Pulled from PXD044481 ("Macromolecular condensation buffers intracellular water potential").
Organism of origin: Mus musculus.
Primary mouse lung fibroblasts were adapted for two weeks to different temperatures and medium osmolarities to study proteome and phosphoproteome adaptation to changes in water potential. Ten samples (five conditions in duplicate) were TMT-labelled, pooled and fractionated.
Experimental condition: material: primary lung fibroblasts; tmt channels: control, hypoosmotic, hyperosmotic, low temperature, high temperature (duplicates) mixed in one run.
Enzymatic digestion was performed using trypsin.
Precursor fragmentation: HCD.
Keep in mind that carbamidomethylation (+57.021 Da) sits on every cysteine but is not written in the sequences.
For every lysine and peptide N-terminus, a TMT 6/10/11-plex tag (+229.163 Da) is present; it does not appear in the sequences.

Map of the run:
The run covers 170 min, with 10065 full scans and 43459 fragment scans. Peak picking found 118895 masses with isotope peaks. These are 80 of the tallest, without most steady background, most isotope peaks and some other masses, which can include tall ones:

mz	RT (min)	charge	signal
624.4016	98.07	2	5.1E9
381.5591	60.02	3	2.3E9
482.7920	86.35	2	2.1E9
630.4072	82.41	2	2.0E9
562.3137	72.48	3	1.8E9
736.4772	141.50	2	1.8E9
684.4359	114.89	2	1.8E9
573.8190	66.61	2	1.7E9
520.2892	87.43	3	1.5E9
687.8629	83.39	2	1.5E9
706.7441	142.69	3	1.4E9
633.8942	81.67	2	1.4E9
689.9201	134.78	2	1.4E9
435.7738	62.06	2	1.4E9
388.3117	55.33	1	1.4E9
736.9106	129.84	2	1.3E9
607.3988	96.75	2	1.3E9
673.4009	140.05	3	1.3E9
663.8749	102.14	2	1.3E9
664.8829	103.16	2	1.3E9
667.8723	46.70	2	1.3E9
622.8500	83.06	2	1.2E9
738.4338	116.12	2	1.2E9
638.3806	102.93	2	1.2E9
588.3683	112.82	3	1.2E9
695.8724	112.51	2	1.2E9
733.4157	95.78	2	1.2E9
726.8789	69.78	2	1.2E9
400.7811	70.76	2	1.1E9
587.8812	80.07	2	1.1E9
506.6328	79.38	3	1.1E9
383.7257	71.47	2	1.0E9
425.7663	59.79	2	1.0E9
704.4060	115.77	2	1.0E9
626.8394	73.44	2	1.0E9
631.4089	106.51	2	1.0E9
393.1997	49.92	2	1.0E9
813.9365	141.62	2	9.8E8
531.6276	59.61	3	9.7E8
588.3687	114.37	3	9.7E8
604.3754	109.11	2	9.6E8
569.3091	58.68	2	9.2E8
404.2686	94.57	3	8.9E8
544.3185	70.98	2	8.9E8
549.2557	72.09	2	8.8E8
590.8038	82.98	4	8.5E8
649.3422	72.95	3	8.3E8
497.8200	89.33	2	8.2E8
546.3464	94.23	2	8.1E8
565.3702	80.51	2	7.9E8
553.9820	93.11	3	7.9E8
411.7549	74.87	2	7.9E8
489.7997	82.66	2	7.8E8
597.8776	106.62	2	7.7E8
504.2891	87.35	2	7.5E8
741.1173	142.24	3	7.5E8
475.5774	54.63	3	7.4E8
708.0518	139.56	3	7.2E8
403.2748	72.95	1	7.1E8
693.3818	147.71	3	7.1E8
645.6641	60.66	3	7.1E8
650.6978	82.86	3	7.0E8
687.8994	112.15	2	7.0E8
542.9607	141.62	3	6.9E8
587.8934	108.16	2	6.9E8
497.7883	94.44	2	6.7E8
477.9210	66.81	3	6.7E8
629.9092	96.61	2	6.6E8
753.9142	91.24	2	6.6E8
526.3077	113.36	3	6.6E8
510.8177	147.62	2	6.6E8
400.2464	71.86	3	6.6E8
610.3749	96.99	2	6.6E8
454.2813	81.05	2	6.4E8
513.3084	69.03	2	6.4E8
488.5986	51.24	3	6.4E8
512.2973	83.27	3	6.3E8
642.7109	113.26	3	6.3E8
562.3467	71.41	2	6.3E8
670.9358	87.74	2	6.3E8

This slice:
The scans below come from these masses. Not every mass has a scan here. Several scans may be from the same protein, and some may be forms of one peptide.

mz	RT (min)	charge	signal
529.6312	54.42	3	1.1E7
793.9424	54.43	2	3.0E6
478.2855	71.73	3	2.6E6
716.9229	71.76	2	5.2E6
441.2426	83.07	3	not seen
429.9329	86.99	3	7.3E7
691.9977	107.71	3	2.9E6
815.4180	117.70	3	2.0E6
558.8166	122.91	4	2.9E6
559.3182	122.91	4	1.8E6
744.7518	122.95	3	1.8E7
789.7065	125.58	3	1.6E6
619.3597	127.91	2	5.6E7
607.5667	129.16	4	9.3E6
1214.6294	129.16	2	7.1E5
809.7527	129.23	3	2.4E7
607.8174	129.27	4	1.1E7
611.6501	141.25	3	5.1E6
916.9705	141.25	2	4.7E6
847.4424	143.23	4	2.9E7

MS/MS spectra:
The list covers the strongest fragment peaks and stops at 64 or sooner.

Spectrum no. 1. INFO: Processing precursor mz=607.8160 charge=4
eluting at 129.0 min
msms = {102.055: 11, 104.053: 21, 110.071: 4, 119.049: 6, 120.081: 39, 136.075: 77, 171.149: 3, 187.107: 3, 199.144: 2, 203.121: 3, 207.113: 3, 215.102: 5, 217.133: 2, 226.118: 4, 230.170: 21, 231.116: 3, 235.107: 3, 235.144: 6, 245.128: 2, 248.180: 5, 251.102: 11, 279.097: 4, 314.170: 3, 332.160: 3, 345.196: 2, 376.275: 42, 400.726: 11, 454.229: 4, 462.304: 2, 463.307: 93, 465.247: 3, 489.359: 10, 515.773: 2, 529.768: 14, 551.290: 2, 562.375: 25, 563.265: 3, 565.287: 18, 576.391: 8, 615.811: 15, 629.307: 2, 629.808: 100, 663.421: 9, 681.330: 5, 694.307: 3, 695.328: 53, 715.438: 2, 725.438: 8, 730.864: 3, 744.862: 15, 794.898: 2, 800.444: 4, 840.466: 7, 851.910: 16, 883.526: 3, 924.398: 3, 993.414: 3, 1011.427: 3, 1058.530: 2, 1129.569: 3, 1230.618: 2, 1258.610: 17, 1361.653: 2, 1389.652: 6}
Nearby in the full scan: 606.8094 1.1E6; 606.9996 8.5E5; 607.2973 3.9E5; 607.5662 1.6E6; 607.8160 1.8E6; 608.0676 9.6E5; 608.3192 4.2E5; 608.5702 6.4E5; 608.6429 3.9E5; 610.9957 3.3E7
Peak identities: Imm-E = 102.055, Imm-M = 104.053, Imm-Y = 136.075, int(VV-CO) = 171.149, int(VS) = 187.107, int(VV) = 199.144, int(MV-CO) = 203.121, int(VD) = 215.102, whole tag = 230.170, int(MV) = 231.116, int(DY-CO) = 251.102, int(DY) = 279.097, int(VVD) = 314.170, y1 = 376.275, b5++ = 400.726, y2 = 463.307, b6++ = 465.247, b7++ = 529.768, y3 = 562.375, b8++ = 565.287, b9++ = 629.808, b10++ = 695.328, y4 = 725.438, b11++ = 744.862, b5 = 800.444, y5 = 840.466, b13++ = 851.910, b7 = 1058.530, b8 = 1129.569, a9 = 1230.618, b9 = 1258.610, a10 = 1361.653, b10 = 1389.652
Candidate: LRGEDEEAEMVVDYVSK at M+1 (confidence 99%)

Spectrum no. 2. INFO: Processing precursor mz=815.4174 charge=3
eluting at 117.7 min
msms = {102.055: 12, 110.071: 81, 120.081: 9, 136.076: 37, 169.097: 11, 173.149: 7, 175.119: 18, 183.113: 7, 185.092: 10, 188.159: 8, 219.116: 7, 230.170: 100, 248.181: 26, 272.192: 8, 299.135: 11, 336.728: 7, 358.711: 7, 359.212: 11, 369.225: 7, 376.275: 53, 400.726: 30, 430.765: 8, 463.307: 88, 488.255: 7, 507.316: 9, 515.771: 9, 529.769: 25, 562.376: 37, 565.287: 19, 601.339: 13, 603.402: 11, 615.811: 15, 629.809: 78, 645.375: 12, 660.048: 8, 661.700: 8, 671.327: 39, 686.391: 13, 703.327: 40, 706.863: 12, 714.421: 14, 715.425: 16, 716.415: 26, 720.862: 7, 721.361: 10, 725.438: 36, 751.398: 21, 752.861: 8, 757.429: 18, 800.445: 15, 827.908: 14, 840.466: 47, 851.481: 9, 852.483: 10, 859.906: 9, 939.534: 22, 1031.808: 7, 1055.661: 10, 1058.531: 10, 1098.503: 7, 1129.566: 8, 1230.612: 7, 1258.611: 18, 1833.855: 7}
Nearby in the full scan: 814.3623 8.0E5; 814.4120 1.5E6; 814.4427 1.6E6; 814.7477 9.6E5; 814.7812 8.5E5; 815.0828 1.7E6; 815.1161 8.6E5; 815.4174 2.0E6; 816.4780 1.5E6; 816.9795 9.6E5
Peak identities: Imm-E = 102.055, Imm-Y = 136.076, whole tag = 230.170, y1 = 376.275, b5++ = 400.726, y2 = 463.307, b7++ = 529.769, y3 = 562.376, b8++ = 565.287, b9++ = 629.809, b10++ = 703.327, y4 = 725.438, b11++ = 752.861, b5 = 800.445, y5 = 840.466, b13++ = 859.906, y6 = 939.534, b7 = 1058.531, b8 = 1129.566, a9 = 1230.612, b9 = 1258.611
Candidate: LRGEDEEAEM(ox)VVDYVSK at M+1 (confidence 99%)

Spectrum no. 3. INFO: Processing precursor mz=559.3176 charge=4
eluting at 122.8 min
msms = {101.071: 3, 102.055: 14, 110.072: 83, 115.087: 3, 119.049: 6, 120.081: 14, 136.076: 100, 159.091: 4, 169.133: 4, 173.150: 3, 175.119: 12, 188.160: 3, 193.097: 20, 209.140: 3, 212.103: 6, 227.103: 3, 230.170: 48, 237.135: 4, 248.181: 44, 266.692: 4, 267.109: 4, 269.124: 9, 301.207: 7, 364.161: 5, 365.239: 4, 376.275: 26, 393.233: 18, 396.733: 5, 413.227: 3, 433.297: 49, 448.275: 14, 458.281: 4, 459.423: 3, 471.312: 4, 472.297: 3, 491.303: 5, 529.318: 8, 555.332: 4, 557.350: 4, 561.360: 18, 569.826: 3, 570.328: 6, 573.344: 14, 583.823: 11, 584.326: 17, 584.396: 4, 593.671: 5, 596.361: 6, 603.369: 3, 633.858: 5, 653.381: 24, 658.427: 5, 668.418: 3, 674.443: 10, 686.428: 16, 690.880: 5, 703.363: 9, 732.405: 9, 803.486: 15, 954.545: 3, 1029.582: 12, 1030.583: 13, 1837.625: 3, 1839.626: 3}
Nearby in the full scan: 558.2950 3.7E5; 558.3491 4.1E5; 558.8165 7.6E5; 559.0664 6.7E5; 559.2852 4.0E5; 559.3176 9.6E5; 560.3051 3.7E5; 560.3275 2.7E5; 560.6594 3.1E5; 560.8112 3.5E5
Peak identities: Imm-E = 102.055, Imm-H = 110.072, Imm-F = 120.081, Imm-Y = 136.076, int(HV-CO) = 209.140, int(EP) = 227.103, whole tag = 230.170, int(HV) = 237.135, int(EH) = 267.109, b1 = 301.207, int(PEH) = 364.161, y1 = 376.275, y2 = 433.297, b2 = 448.275, b3 = 561.360, b8++ = 583.823, b8++ M+1 = 584.326, y3 = 596.361, y4 = 653.381, b4 = 674.443, b5 = 803.486, b7 = 1029.582, b7 M+1 = 1030.583
Candidate: AFLIEPEHVNTVGYGK at M+2 (confidence 98%)

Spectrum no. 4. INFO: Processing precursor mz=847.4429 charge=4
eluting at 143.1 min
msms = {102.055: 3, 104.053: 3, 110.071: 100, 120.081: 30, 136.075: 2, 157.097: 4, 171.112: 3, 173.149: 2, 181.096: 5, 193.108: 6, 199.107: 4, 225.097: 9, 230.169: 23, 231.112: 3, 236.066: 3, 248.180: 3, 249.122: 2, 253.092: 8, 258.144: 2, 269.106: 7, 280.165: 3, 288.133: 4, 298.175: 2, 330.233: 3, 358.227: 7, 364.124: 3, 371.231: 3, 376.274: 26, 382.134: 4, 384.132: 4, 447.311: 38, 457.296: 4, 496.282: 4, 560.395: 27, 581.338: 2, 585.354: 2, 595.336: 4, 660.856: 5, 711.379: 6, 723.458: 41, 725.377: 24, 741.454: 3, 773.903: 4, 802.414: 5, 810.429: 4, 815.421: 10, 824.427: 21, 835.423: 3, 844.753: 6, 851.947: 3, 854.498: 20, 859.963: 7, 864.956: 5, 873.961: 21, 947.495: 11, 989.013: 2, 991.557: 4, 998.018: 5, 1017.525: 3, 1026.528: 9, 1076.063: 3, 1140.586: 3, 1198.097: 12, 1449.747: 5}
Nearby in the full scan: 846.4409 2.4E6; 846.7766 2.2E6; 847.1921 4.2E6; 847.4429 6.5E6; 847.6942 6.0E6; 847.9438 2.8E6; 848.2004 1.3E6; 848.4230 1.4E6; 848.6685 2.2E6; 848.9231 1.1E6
Peak identities: Imm-E = 102.055, Imm-M = 104.053, Imm-H = 110.071, Imm-F = 120.081, Imm-Y = 136.075, int(GV) = 157.097, int(PT-CO) = 171.112, int(PT-H2O) = 181.096, int(PT) = 199.107, int(DH-CO) = 225.097, whole tag = 230.169, int(FT-H2O) = 231.112, int(FT) = 249.122, int(DH) = 253.092, int(TGV) = 258.144, int(HM) = 269.106, int(PTV-H2O) = 280.165, int(PTV) = 298.175, a1 = 330.233, b1 = 358.227, int(EDH-H2O) = 364.124, b4++ = 371.231, y1 = 376.274, int(EDH) = 382.134, int(DHM) = 384.132, y2 = 447.311, b2 = 457.296, y6++ = 496.282, y3 = 560.395, b3 = 585.354, b8++ = 595.336, b9++ = 660.856, y4 = 723.458, b10++ = 725.377, b4 = 741.454, b11++ = 773.903, b12-H2O++ = 815.421, b12++ = 824.427, b20+++ = 844.753, y5 = 854.498, b13-H2O++ = 864.956, b13++ = 873.961, b14++ = 947.495, b15-H2O++ = 989.013, y6 = 991.557, b15++ = 998.018, b16-H2O++ = 1017.525, b16++ = 1026.528, b17++ = 1076.063, b18++ = 1140.586, b19++ = 1198.097, b10 = 1449.747
Candidate: QVQRPGFFMEPTVFTGVEDHMYLAK at M+1 (confidence 99%)

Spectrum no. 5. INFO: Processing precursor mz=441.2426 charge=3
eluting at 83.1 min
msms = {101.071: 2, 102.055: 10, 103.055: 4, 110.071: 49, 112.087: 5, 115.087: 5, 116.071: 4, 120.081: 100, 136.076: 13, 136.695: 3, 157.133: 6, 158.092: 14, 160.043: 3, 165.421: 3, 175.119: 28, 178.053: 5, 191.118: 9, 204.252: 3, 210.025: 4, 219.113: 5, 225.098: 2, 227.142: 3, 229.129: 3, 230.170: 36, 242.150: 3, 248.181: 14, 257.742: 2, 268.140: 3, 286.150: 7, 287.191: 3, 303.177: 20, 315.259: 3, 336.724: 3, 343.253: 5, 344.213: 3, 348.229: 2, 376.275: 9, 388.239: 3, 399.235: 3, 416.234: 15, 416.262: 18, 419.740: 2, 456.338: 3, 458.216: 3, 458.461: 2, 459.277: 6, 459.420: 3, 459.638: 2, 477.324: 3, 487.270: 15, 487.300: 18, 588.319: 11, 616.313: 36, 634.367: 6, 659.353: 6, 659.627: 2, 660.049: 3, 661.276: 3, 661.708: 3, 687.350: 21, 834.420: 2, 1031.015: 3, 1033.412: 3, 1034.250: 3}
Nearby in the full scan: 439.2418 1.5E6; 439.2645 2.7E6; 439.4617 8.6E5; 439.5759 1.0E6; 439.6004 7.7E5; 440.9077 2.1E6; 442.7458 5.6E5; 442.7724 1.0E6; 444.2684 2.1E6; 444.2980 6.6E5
Peak identities: Imm-E = 102.055, Imm-R-NH3 = 112.087, Imm-F = 120.081, y1-NH3 = 158.092, y1 = 175.119, int(AF-CO) = 191.118, int(AF) = 219.113, y2-NH3 = 229.129, whole tag = 230.170, int(AIG) = 242.150, y3-NH3 = 286.150, b1 = 287.191, y3 = 303.177, a2 = 388.239, y4-NH3 = 399.235, b2 = 416.234, y4 = 416.262, a3 = 459.277, b3 = 487.270, y5 = 487.300, a4 = 588.319, b4 = 616.313, y6 = 634.367, a5 = 659.353, b5 = 687.350, b6 = 834.420
Candidate: GEAEAFAIGAR at M+1 (confidence 99%)

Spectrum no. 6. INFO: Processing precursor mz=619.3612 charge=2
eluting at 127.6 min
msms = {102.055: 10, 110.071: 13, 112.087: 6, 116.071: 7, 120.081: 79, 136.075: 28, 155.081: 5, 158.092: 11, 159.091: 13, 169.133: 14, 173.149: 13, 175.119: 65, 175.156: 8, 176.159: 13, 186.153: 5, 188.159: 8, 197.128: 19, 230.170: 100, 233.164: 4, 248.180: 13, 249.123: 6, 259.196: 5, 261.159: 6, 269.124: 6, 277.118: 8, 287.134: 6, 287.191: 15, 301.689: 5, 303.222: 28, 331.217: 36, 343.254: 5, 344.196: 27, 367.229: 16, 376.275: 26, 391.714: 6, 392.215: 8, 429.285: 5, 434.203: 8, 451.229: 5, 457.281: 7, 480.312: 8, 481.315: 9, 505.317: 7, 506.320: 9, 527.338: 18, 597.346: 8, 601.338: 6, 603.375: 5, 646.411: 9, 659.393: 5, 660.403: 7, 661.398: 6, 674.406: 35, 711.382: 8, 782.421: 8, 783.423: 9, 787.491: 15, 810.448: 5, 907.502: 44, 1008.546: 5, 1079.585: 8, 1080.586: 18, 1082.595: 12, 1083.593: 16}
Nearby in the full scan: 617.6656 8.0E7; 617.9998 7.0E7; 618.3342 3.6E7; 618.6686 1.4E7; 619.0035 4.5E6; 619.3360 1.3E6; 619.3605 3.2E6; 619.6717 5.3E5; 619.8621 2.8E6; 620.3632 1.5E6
Peak identities: Imm-E = 102.055, Imm-R-NH3 = 112.087, Imm-F = 120.081, y1-NH3 = 158.092, y1 = 175.119, whole tag = 230.170, y2-NH3 = 287.134, a1 = 303.222, b1 = 331.217, int(PVF) = 344.196, y3-NH3 = 434.203, y3 = 451.229, int(PVFI) = 457.281, b3 = 527.338, a4 = 646.411, b4 = 674.406, y5 = 711.382, b5 = 787.491, y6 = 810.448, y7 = 907.502
Candidate: TPVFIFER (confidence 99%)

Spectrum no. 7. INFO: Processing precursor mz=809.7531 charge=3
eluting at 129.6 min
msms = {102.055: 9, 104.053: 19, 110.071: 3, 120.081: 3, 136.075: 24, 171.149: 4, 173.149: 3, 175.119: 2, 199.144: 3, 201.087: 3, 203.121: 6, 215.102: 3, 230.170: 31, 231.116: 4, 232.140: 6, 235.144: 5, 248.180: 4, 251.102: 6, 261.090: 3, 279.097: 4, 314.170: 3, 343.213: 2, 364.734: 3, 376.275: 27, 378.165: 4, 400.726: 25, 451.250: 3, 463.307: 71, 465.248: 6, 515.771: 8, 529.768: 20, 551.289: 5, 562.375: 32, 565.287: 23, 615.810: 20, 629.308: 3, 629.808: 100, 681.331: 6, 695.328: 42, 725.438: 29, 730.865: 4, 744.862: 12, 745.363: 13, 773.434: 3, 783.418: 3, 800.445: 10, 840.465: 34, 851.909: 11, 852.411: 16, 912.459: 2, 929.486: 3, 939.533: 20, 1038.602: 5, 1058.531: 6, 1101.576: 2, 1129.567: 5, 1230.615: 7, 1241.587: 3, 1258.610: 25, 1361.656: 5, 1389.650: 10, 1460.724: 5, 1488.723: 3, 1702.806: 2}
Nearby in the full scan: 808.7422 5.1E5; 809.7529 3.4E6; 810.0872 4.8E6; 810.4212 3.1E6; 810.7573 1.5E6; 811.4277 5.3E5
Peak identities: Imm-E = 102.055, Imm-M = 104.053, Imm-Y = 136.075, int(VV-CO) = 171.149, int(VV) = 199.144, int(EA) = 201.087, int(MV-CO) = 203.121, int(VD) = 215.102, whole tag = 230.170, int(MV) = 231.116, int(DY-CO) = 251.102, int(EM) = 261.090, int(DY) = 279.097, int(VVD) = 314.170, b4++ = 343.213, y1 = 376.275, int(VDY) = 378.165, b5++ = 400.726, y2 = 463.307, b6++ = 465.248, b7++ = 529.768, y3 = 562.375, b8++ = 565.287, b9++ = 629.808, b10++ = 695.328, y4 = 725.438, b11++ = 744.862, b11++ M+1 = 745.363, b5-NH3 = 783.418, b5 = 800.445, y5 = 840.465, b13++ = 851.909, b13++ M+1 = 852.411, b6-NH3 = 912.459, b6 = 929.486, y6 = 939.533, y7 = 1038.602, b7 = 1058.531, a8 = 1101.576, b8 = 1129.567, a9 = 1230.615, b9-NH3 = 1241.587, b9 = 1258.610, a10 = 1361.656, b10 = 1389.650, a11 = 1460.724, b11 = 1488.723, b13 = 1702.806
Candidate: LRGEDEEAEMVVDYVSK (confidence 99%)

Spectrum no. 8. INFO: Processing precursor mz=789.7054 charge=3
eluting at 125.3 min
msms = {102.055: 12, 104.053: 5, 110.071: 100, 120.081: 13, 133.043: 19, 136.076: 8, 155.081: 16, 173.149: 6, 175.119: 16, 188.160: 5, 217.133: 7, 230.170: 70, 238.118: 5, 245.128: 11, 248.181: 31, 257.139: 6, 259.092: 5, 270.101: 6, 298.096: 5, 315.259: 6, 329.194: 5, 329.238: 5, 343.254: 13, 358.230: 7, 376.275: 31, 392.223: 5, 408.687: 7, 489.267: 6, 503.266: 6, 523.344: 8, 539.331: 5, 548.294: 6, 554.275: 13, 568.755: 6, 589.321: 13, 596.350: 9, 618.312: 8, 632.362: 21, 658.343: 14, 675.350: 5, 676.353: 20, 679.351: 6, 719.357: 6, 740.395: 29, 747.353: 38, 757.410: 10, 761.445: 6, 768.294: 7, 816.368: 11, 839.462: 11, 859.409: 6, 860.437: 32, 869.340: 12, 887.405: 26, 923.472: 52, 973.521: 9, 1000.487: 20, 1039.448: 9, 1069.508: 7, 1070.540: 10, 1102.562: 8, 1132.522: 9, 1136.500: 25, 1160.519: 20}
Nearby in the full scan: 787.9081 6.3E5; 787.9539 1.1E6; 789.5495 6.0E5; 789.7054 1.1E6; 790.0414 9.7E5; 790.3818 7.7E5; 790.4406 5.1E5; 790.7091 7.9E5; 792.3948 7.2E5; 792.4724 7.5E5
Peak identities: Imm-E = 102.055, Imm-M = 104.053, Imm-C(cam) = 133.043, y1 = 175.119, whole tag = 230.170, b1 = 358.230, b2 = 489.267, y9++ = 568.755, b3 = 618.312, a4 = 719.357, b4 = 747.353, y5 = 768.294, b5 = 860.437, y6 = 869.340, b6 = 973.521, y8 = 1039.448, b7 = 1102.562, y9 = 1136.500
Candidate: QMEELIEEPGLTCCICR (confidence 99%)

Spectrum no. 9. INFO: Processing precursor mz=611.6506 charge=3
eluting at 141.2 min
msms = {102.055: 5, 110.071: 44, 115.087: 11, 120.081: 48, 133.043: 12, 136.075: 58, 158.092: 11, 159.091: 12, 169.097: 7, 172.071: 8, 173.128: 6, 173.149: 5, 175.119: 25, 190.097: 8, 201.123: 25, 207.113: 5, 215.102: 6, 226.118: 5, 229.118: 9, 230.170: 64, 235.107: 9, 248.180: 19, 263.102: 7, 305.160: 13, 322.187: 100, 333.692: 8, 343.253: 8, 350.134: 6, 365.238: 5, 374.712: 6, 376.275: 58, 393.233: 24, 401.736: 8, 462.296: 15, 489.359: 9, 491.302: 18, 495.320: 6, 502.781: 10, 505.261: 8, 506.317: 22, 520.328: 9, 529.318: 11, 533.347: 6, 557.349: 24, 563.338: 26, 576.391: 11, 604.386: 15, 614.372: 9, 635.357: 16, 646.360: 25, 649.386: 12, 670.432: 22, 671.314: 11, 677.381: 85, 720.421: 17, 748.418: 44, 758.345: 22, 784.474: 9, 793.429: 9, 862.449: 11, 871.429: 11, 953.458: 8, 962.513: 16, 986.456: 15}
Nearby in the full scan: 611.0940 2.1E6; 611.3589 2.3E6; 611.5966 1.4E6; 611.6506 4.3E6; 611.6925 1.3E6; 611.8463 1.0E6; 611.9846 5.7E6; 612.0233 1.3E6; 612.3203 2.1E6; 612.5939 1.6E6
Peak identities: Imm-F = 120.081, Imm-Y = 136.075, y1-NH3 = 158.092, int(GN) = 172.071, int(LS-CO) = 173.128, y1 = 175.119, int(LS) = 201.123, int(SF-CO) = 207.113, int(VD) = 215.102, int(DL) = 229.118, whole tag = 230.170, int(SF) = 235.107, int(FD) = 263.102, y2-NH3 = 305.160, y2 = 322.187, int(SFD) = 350.134, a1 = 365.238, b1 = 393.233, b2 = 506.317, b3 = 563.338, a4 = 649.386, y5 = 671.314, b4 = 677.381, a5 = 720.421, b5 = 748.418, y6 = 758.345, y7 = 871.429, b7 = 962.513, y8 = 986.456
Candidate: YLGNAVDLSSFDFR (confidence 99%)

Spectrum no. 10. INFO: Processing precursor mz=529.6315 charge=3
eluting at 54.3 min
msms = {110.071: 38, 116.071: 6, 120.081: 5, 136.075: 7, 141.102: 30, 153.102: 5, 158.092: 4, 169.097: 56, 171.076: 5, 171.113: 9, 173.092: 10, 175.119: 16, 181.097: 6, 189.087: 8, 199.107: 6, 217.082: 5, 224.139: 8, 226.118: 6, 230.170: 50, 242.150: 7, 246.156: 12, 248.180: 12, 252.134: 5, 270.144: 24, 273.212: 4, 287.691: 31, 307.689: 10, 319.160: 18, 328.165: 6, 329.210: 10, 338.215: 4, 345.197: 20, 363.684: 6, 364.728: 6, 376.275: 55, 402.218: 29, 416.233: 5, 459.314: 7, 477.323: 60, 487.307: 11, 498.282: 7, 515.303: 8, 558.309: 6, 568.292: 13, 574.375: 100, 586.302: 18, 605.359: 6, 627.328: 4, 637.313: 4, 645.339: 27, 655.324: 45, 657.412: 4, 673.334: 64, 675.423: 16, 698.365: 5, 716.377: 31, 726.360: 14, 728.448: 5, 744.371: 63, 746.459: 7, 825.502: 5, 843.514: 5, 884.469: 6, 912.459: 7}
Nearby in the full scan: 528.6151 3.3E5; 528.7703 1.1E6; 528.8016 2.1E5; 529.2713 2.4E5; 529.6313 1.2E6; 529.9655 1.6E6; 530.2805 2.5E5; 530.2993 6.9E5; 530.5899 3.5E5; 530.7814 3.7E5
Peak identities: int(AP-CO) = 141.102, int(AP) = 169.097, int(TP-CO) = 171.113, int(AT) = 173.092, int(TP-H2O) = 181.097, int(TP) = 199.107, whole tag = 230.170, int(PAT-H2O) = 252.134, int(PAT) = 270.144, y3++ = 287.691, y4-H2O++ = 329.210, y4++ = 338.215, b1 = 345.197, y5-H2O++ = 364.728, y1 = 376.275, b2 = 402.218, y2-H2O = 459.314, y2 = 477.323, a4 = 558.309, b4-H2O = 568.292, y3 = 574.375, b4 = 586.302, a5 = 645.339, b5-H2O = 655.324, y4-H2O = 657.412, b5 = 673.334, y4 = 675.423, a6 = 716.377, b6-H2O = 726.360, y5-H2O = 728.448, b6 = 744.371, y5 = 746.459, y6-H2O = 825.502, y6 = 843.514, a8 = 884.469, b8 = 912.459
Candidate: DGPSSAPATPTK (confidence 99%)

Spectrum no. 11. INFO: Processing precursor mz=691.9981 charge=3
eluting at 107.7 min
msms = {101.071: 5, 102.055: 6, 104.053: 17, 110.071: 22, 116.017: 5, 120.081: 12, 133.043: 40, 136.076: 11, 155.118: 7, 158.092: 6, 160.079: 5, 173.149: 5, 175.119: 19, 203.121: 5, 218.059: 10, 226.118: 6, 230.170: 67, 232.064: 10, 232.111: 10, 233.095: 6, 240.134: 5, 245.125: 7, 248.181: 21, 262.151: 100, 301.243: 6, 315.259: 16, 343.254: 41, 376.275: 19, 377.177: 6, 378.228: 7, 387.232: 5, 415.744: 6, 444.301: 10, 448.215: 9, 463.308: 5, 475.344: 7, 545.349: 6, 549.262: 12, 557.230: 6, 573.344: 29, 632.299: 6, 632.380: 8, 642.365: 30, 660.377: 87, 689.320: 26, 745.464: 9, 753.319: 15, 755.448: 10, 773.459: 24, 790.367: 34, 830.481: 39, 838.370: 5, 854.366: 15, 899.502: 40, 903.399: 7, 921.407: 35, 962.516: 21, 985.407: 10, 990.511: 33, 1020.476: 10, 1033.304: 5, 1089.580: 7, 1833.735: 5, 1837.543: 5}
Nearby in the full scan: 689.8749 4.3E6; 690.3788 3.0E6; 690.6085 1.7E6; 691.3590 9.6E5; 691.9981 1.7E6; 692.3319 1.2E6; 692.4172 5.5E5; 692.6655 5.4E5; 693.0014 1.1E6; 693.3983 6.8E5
Peak identities: Imm-E = 102.055, Imm-M = 104.053, Imm-C(cam) = 133.043, y1-NH3 = 158.092, y1 = 175.119, int(GC) = 218.059, whole tag = 230.170, int(MT) = 233.095, y2-NH3 = 245.125, y2 = 262.151, a1 = 315.259, b1 = 343.254, y3 = 377.177, b2 = 444.301, y4 = 448.215, a3 = 545.349, y5 = 549.262, b3 = 573.344, y6-CH4SO = 632.299, a4 = 632.380, b4-H2O = 642.365, b4 = 660.377, y7-CH4SO = 689.320, a5 = 745.464, y7 = 753.319, b5-H2O = 755.448, b5 = 773.459, y8-CH4SO = 790.367, b6 = 830.481, y8 = 854.366, y9-CH4SO = 921.407, a7 = 962.516, y9 = 985.407, b7 = 990.511, y10-CH4SO = 1020.476, b8 = 1089.580
Candidate: ITESIGCVMTGM(ox)TADSR (confidence 98%)

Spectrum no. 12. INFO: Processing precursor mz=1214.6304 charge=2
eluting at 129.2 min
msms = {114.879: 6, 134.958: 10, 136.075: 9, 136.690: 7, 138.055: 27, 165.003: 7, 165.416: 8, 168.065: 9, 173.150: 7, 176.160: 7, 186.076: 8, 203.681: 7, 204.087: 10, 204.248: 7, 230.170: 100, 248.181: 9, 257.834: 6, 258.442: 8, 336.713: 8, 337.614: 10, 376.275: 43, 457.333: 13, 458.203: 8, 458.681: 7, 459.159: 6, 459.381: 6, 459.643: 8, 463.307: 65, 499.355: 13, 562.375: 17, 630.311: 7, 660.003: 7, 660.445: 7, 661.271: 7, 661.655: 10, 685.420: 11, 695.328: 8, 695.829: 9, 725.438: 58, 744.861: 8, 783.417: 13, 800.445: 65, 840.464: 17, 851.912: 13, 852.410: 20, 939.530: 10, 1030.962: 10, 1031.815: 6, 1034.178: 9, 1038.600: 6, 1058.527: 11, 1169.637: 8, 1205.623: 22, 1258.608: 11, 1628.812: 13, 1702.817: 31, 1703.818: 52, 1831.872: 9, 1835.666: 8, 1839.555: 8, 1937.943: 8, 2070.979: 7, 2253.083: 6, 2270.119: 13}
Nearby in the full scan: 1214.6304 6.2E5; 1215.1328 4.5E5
Peak identities: Imm-Y = 136.075, whole tag = 230.170, y1 = 376.275, y2 = 463.307, b2 = 499.355, y3 = 562.375, b4 = 685.420, b10++ = 695.328, b10++ M+1 = 695.829, y4 = 725.438, b11++ = 744.861, b5-NH3 = 783.417, b5 = 800.445, y5 = 840.464, b13++ = 851.912, b13++ M+1 = 852.410, y6 = 939.530, y7 = 1038.600, b7 = 1058.527, y8 = 1169.637, b9 = 1258.608, b13 = 1702.817, b13 M+1 = 1703.818
Candidate: LRGEDEEAEMVVDYVSK at M+1 (confidence 99%)

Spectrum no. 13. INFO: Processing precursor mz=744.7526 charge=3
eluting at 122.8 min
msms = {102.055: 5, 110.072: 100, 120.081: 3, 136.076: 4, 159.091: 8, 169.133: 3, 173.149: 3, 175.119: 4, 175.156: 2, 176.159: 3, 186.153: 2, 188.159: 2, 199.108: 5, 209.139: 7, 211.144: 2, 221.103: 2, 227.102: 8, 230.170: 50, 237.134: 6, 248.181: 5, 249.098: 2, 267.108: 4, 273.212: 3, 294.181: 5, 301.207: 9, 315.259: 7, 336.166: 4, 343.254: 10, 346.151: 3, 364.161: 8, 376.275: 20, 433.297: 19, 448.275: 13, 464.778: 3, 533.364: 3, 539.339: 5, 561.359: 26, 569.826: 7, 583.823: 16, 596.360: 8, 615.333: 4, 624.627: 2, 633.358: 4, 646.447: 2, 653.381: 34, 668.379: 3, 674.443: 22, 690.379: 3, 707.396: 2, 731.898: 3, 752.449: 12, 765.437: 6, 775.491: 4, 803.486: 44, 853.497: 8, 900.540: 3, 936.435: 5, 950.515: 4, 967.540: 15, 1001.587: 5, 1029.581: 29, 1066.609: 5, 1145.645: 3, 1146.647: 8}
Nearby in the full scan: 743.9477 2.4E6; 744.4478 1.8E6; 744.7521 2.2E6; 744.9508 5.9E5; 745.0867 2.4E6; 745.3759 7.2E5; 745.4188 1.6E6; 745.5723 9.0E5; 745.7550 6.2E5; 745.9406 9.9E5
Peak identities: Imm-E = 102.055, Imm-H = 110.072, Imm-F = 120.081, Imm-Y = 136.076, int(EP-CO) = 199.108, int(HV-CO) = 209.139, int(EP) = 227.102, whole tag = 230.170, int(HV) = 237.134, int(EH-H2O) = 249.098, int(EH) = 267.108, a1 = 273.212, b1 = 301.207, int(PEH-H2O) = 346.151, int(PEH) = 364.161, y1 = 376.275, y2 = 433.297, b2 = 448.275, a3 = 533.364, b3 = 561.359, b8++ = 583.823, y3 = 596.360, b9++ = 633.358, a4 = 646.447, y4 = 653.381, b4 = 674.443, b10++ = 690.379, b11-H2O++ = 731.898, y5 = 752.449, a5 = 775.491, b5 = 803.486, y6 = 853.497, b6 = 900.540, y7-NH3 = 950.515, y7 = 967.540, a7 = 1001.587, b7 = 1029.581, y8 = 1066.609
Candidate: AFLIEPEHVNTVGYGK (confidence 99%)

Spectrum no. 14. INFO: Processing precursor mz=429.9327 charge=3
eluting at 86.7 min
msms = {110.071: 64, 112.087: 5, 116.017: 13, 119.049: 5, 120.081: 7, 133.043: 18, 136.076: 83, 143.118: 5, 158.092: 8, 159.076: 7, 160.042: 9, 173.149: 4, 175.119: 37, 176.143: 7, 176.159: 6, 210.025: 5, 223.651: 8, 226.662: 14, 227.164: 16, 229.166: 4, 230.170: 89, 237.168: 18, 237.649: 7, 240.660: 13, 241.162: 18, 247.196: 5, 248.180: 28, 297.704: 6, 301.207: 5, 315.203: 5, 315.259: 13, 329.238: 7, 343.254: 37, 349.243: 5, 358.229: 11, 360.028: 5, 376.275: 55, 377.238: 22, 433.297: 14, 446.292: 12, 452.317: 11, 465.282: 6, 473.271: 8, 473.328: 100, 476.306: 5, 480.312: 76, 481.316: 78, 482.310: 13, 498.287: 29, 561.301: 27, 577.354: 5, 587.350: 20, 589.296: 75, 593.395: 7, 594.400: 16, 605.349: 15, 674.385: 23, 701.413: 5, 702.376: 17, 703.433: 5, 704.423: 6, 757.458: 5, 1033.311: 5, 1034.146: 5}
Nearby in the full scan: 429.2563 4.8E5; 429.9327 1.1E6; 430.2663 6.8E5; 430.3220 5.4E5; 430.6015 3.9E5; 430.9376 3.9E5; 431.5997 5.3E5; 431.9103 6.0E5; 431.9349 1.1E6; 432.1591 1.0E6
Peak identities: Imm-F = 120.081, whole tag = 230.170, y2++ = 237.168, a1 = 349.243, y1 = 376.275, b1 = 377.238, a2 = 446.292, y2 = 473.328, a4 = 674.385, b4 = 702.376
Candidate: FPNNLPK (confidence 55%); else something else (confidence 45%)

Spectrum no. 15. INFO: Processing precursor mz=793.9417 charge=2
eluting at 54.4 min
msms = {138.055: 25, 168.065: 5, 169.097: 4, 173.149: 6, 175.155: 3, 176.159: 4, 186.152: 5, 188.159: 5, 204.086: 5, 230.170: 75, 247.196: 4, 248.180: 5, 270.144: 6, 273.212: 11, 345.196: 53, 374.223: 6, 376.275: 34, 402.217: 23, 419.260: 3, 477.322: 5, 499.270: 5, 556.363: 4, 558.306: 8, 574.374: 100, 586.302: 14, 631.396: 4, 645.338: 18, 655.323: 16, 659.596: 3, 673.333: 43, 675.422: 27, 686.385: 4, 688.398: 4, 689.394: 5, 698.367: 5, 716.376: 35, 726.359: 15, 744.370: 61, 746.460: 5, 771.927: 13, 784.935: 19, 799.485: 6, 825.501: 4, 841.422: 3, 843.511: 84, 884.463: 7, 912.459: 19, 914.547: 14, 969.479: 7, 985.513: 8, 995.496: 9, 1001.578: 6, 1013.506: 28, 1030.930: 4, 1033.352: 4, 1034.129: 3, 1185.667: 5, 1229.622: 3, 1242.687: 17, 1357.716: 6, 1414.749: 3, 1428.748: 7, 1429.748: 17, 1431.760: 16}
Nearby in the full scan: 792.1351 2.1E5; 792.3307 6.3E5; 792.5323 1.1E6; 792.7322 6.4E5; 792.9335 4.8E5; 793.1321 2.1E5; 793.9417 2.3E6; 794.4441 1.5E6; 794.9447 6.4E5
Same neutral mass as scan 10, at another charge and at about the same time. Shared peaks include scan 10's b6, b8, y1, y2, y3, y4, y5 and y6.
Peak identities: int(AP) = 169.097, whole tag = 230.170, int(PAT) = 270.144, b1 = 345.196, a2 = 374.223, y1 = 376.275, b2 = 402.217, y2 = 477.322, b3 = 499.270, y3-H2O = 556.363, a4 = 558.306, y3 = 574.374, b4 = 586.302, a5 = 645.338, b5-H2O = 655.323, b5 = 673.333, y4 = 675.422, a6 = 716.376, b6-H2O = 726.359, b6 = 744.370, y5 = 746.460, precursor-H2O++ = 784.935, y6-H2O = 825.501, b7 = 841.422, y6 = 843.511, a8 = 884.463, b8 = 912.459, y7 = 914.547, a9 = 985.513, b9-H2O = 995.496, y8 = 1001.578, b9 = 1013.506, y10 = 1185.667, y11 = 1242.687
Candidate: DGPSSAPATPTK (confidence 99%)

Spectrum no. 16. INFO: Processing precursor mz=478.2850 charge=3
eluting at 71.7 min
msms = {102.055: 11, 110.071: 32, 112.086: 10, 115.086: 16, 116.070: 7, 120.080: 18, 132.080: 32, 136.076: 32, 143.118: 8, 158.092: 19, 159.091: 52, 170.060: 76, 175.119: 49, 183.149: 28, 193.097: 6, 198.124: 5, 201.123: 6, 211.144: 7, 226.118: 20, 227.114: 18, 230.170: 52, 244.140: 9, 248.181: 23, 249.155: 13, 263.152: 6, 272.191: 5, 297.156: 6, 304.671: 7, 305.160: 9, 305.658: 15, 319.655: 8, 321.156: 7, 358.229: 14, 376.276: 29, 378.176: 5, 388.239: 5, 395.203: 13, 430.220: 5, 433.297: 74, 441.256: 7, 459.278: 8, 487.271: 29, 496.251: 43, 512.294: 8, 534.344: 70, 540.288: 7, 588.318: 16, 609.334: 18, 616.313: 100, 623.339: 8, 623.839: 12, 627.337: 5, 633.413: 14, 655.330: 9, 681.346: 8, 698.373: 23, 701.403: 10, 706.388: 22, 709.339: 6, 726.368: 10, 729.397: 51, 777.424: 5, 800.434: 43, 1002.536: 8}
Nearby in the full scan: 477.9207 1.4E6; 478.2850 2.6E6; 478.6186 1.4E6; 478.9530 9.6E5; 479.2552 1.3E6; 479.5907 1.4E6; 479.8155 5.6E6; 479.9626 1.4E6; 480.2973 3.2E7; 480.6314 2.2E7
Peak identities: Imm-E = 102.055, whole tag = 230.170, b1 = 358.229, y1 = 376.276, y2 = 433.297, a2 = 459.278, b2 = 487.271, y3 = 534.344, a3 = 588.318, b3 = 616.313, y4 = 633.413, a4 = 701.403, b4 = 729.397, b5 = 800.434
Candidate: QEEIAVTGK (confidence 99%)

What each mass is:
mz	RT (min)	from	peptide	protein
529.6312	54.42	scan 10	DGPSSAPATPTK	Vcpip1
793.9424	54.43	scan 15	DGPSSAPATPTK	Vcpip1
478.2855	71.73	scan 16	QEEIAVTGK	Vcpip1
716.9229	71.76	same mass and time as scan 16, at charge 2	QEEIAVTGK	Vcpip1
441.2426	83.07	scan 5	GEAEAFAIGAR at M+1	Flot1
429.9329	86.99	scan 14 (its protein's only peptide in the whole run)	FPNNLPK (uncertain)	Ern1, if the peptide is right (rests on one peptide)
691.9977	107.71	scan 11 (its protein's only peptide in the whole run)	ITESIGCVMTGM(ox)TADSR	Psma6 (rests on one peptide)
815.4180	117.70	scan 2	LRGEDEEAEM(ox)VVDYVSK at M+1	Aldh1l2
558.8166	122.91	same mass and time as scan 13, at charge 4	AFLIEPEHVNTVGYGK	Vcpip1
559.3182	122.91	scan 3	AFLIEPEHVNTVGYGK at M+2	Vcpip1
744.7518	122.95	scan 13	AFLIEPEHVNTVGYGK	Vcpip1
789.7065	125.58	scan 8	QMEELIEEPGLTCCICR	Ubr4
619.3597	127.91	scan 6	TPVFIFER	Ubr4
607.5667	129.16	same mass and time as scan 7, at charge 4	LRGEDEEAEMVVDYVSK	Aldh1l2
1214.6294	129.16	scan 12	LRGEDEEAEMVVDYVSK at M+1	Aldh1l2
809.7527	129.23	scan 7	LRGEDEEAEMVVDYVSK	Aldh1l2
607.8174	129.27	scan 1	LRGEDEEAEMVVDYVSK at M+1	Aldh1l2
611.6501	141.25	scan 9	YLGNAVDLSSFDFR	Mbd2
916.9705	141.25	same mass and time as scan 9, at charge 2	YLGNAVDLSSFDFR	Mbd2
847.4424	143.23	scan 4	QVQRPGFFMEPTVFTGVEDHMYLAK at M+1	Aldh1l2

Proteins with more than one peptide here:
- Scans 1, 2, 4, 7 and 12: 2 peptides of Mitochondrial 10-formyltetrahydrofolate dehydrogenase (Aldh1l2, Q8K009). These scans cover residues 416-432 and 799-823 of its 923 residues.
- Scans 3, 10, 13, 15 and 16: 3 peptides of Deubiquitinating protein VCPIP1 (Vcpip1, Q8CDG3). These scans cover residues 166-181, 752-763 and 870-878 of its 1220 residues.
- Scans 6 and 8: 2 peptides of E3 ubiquitin-protein ligase UBR4 (Ubr4, A2AN08). These scans cover residues 4324-4331 and 4823-4839 of its 5180 residues.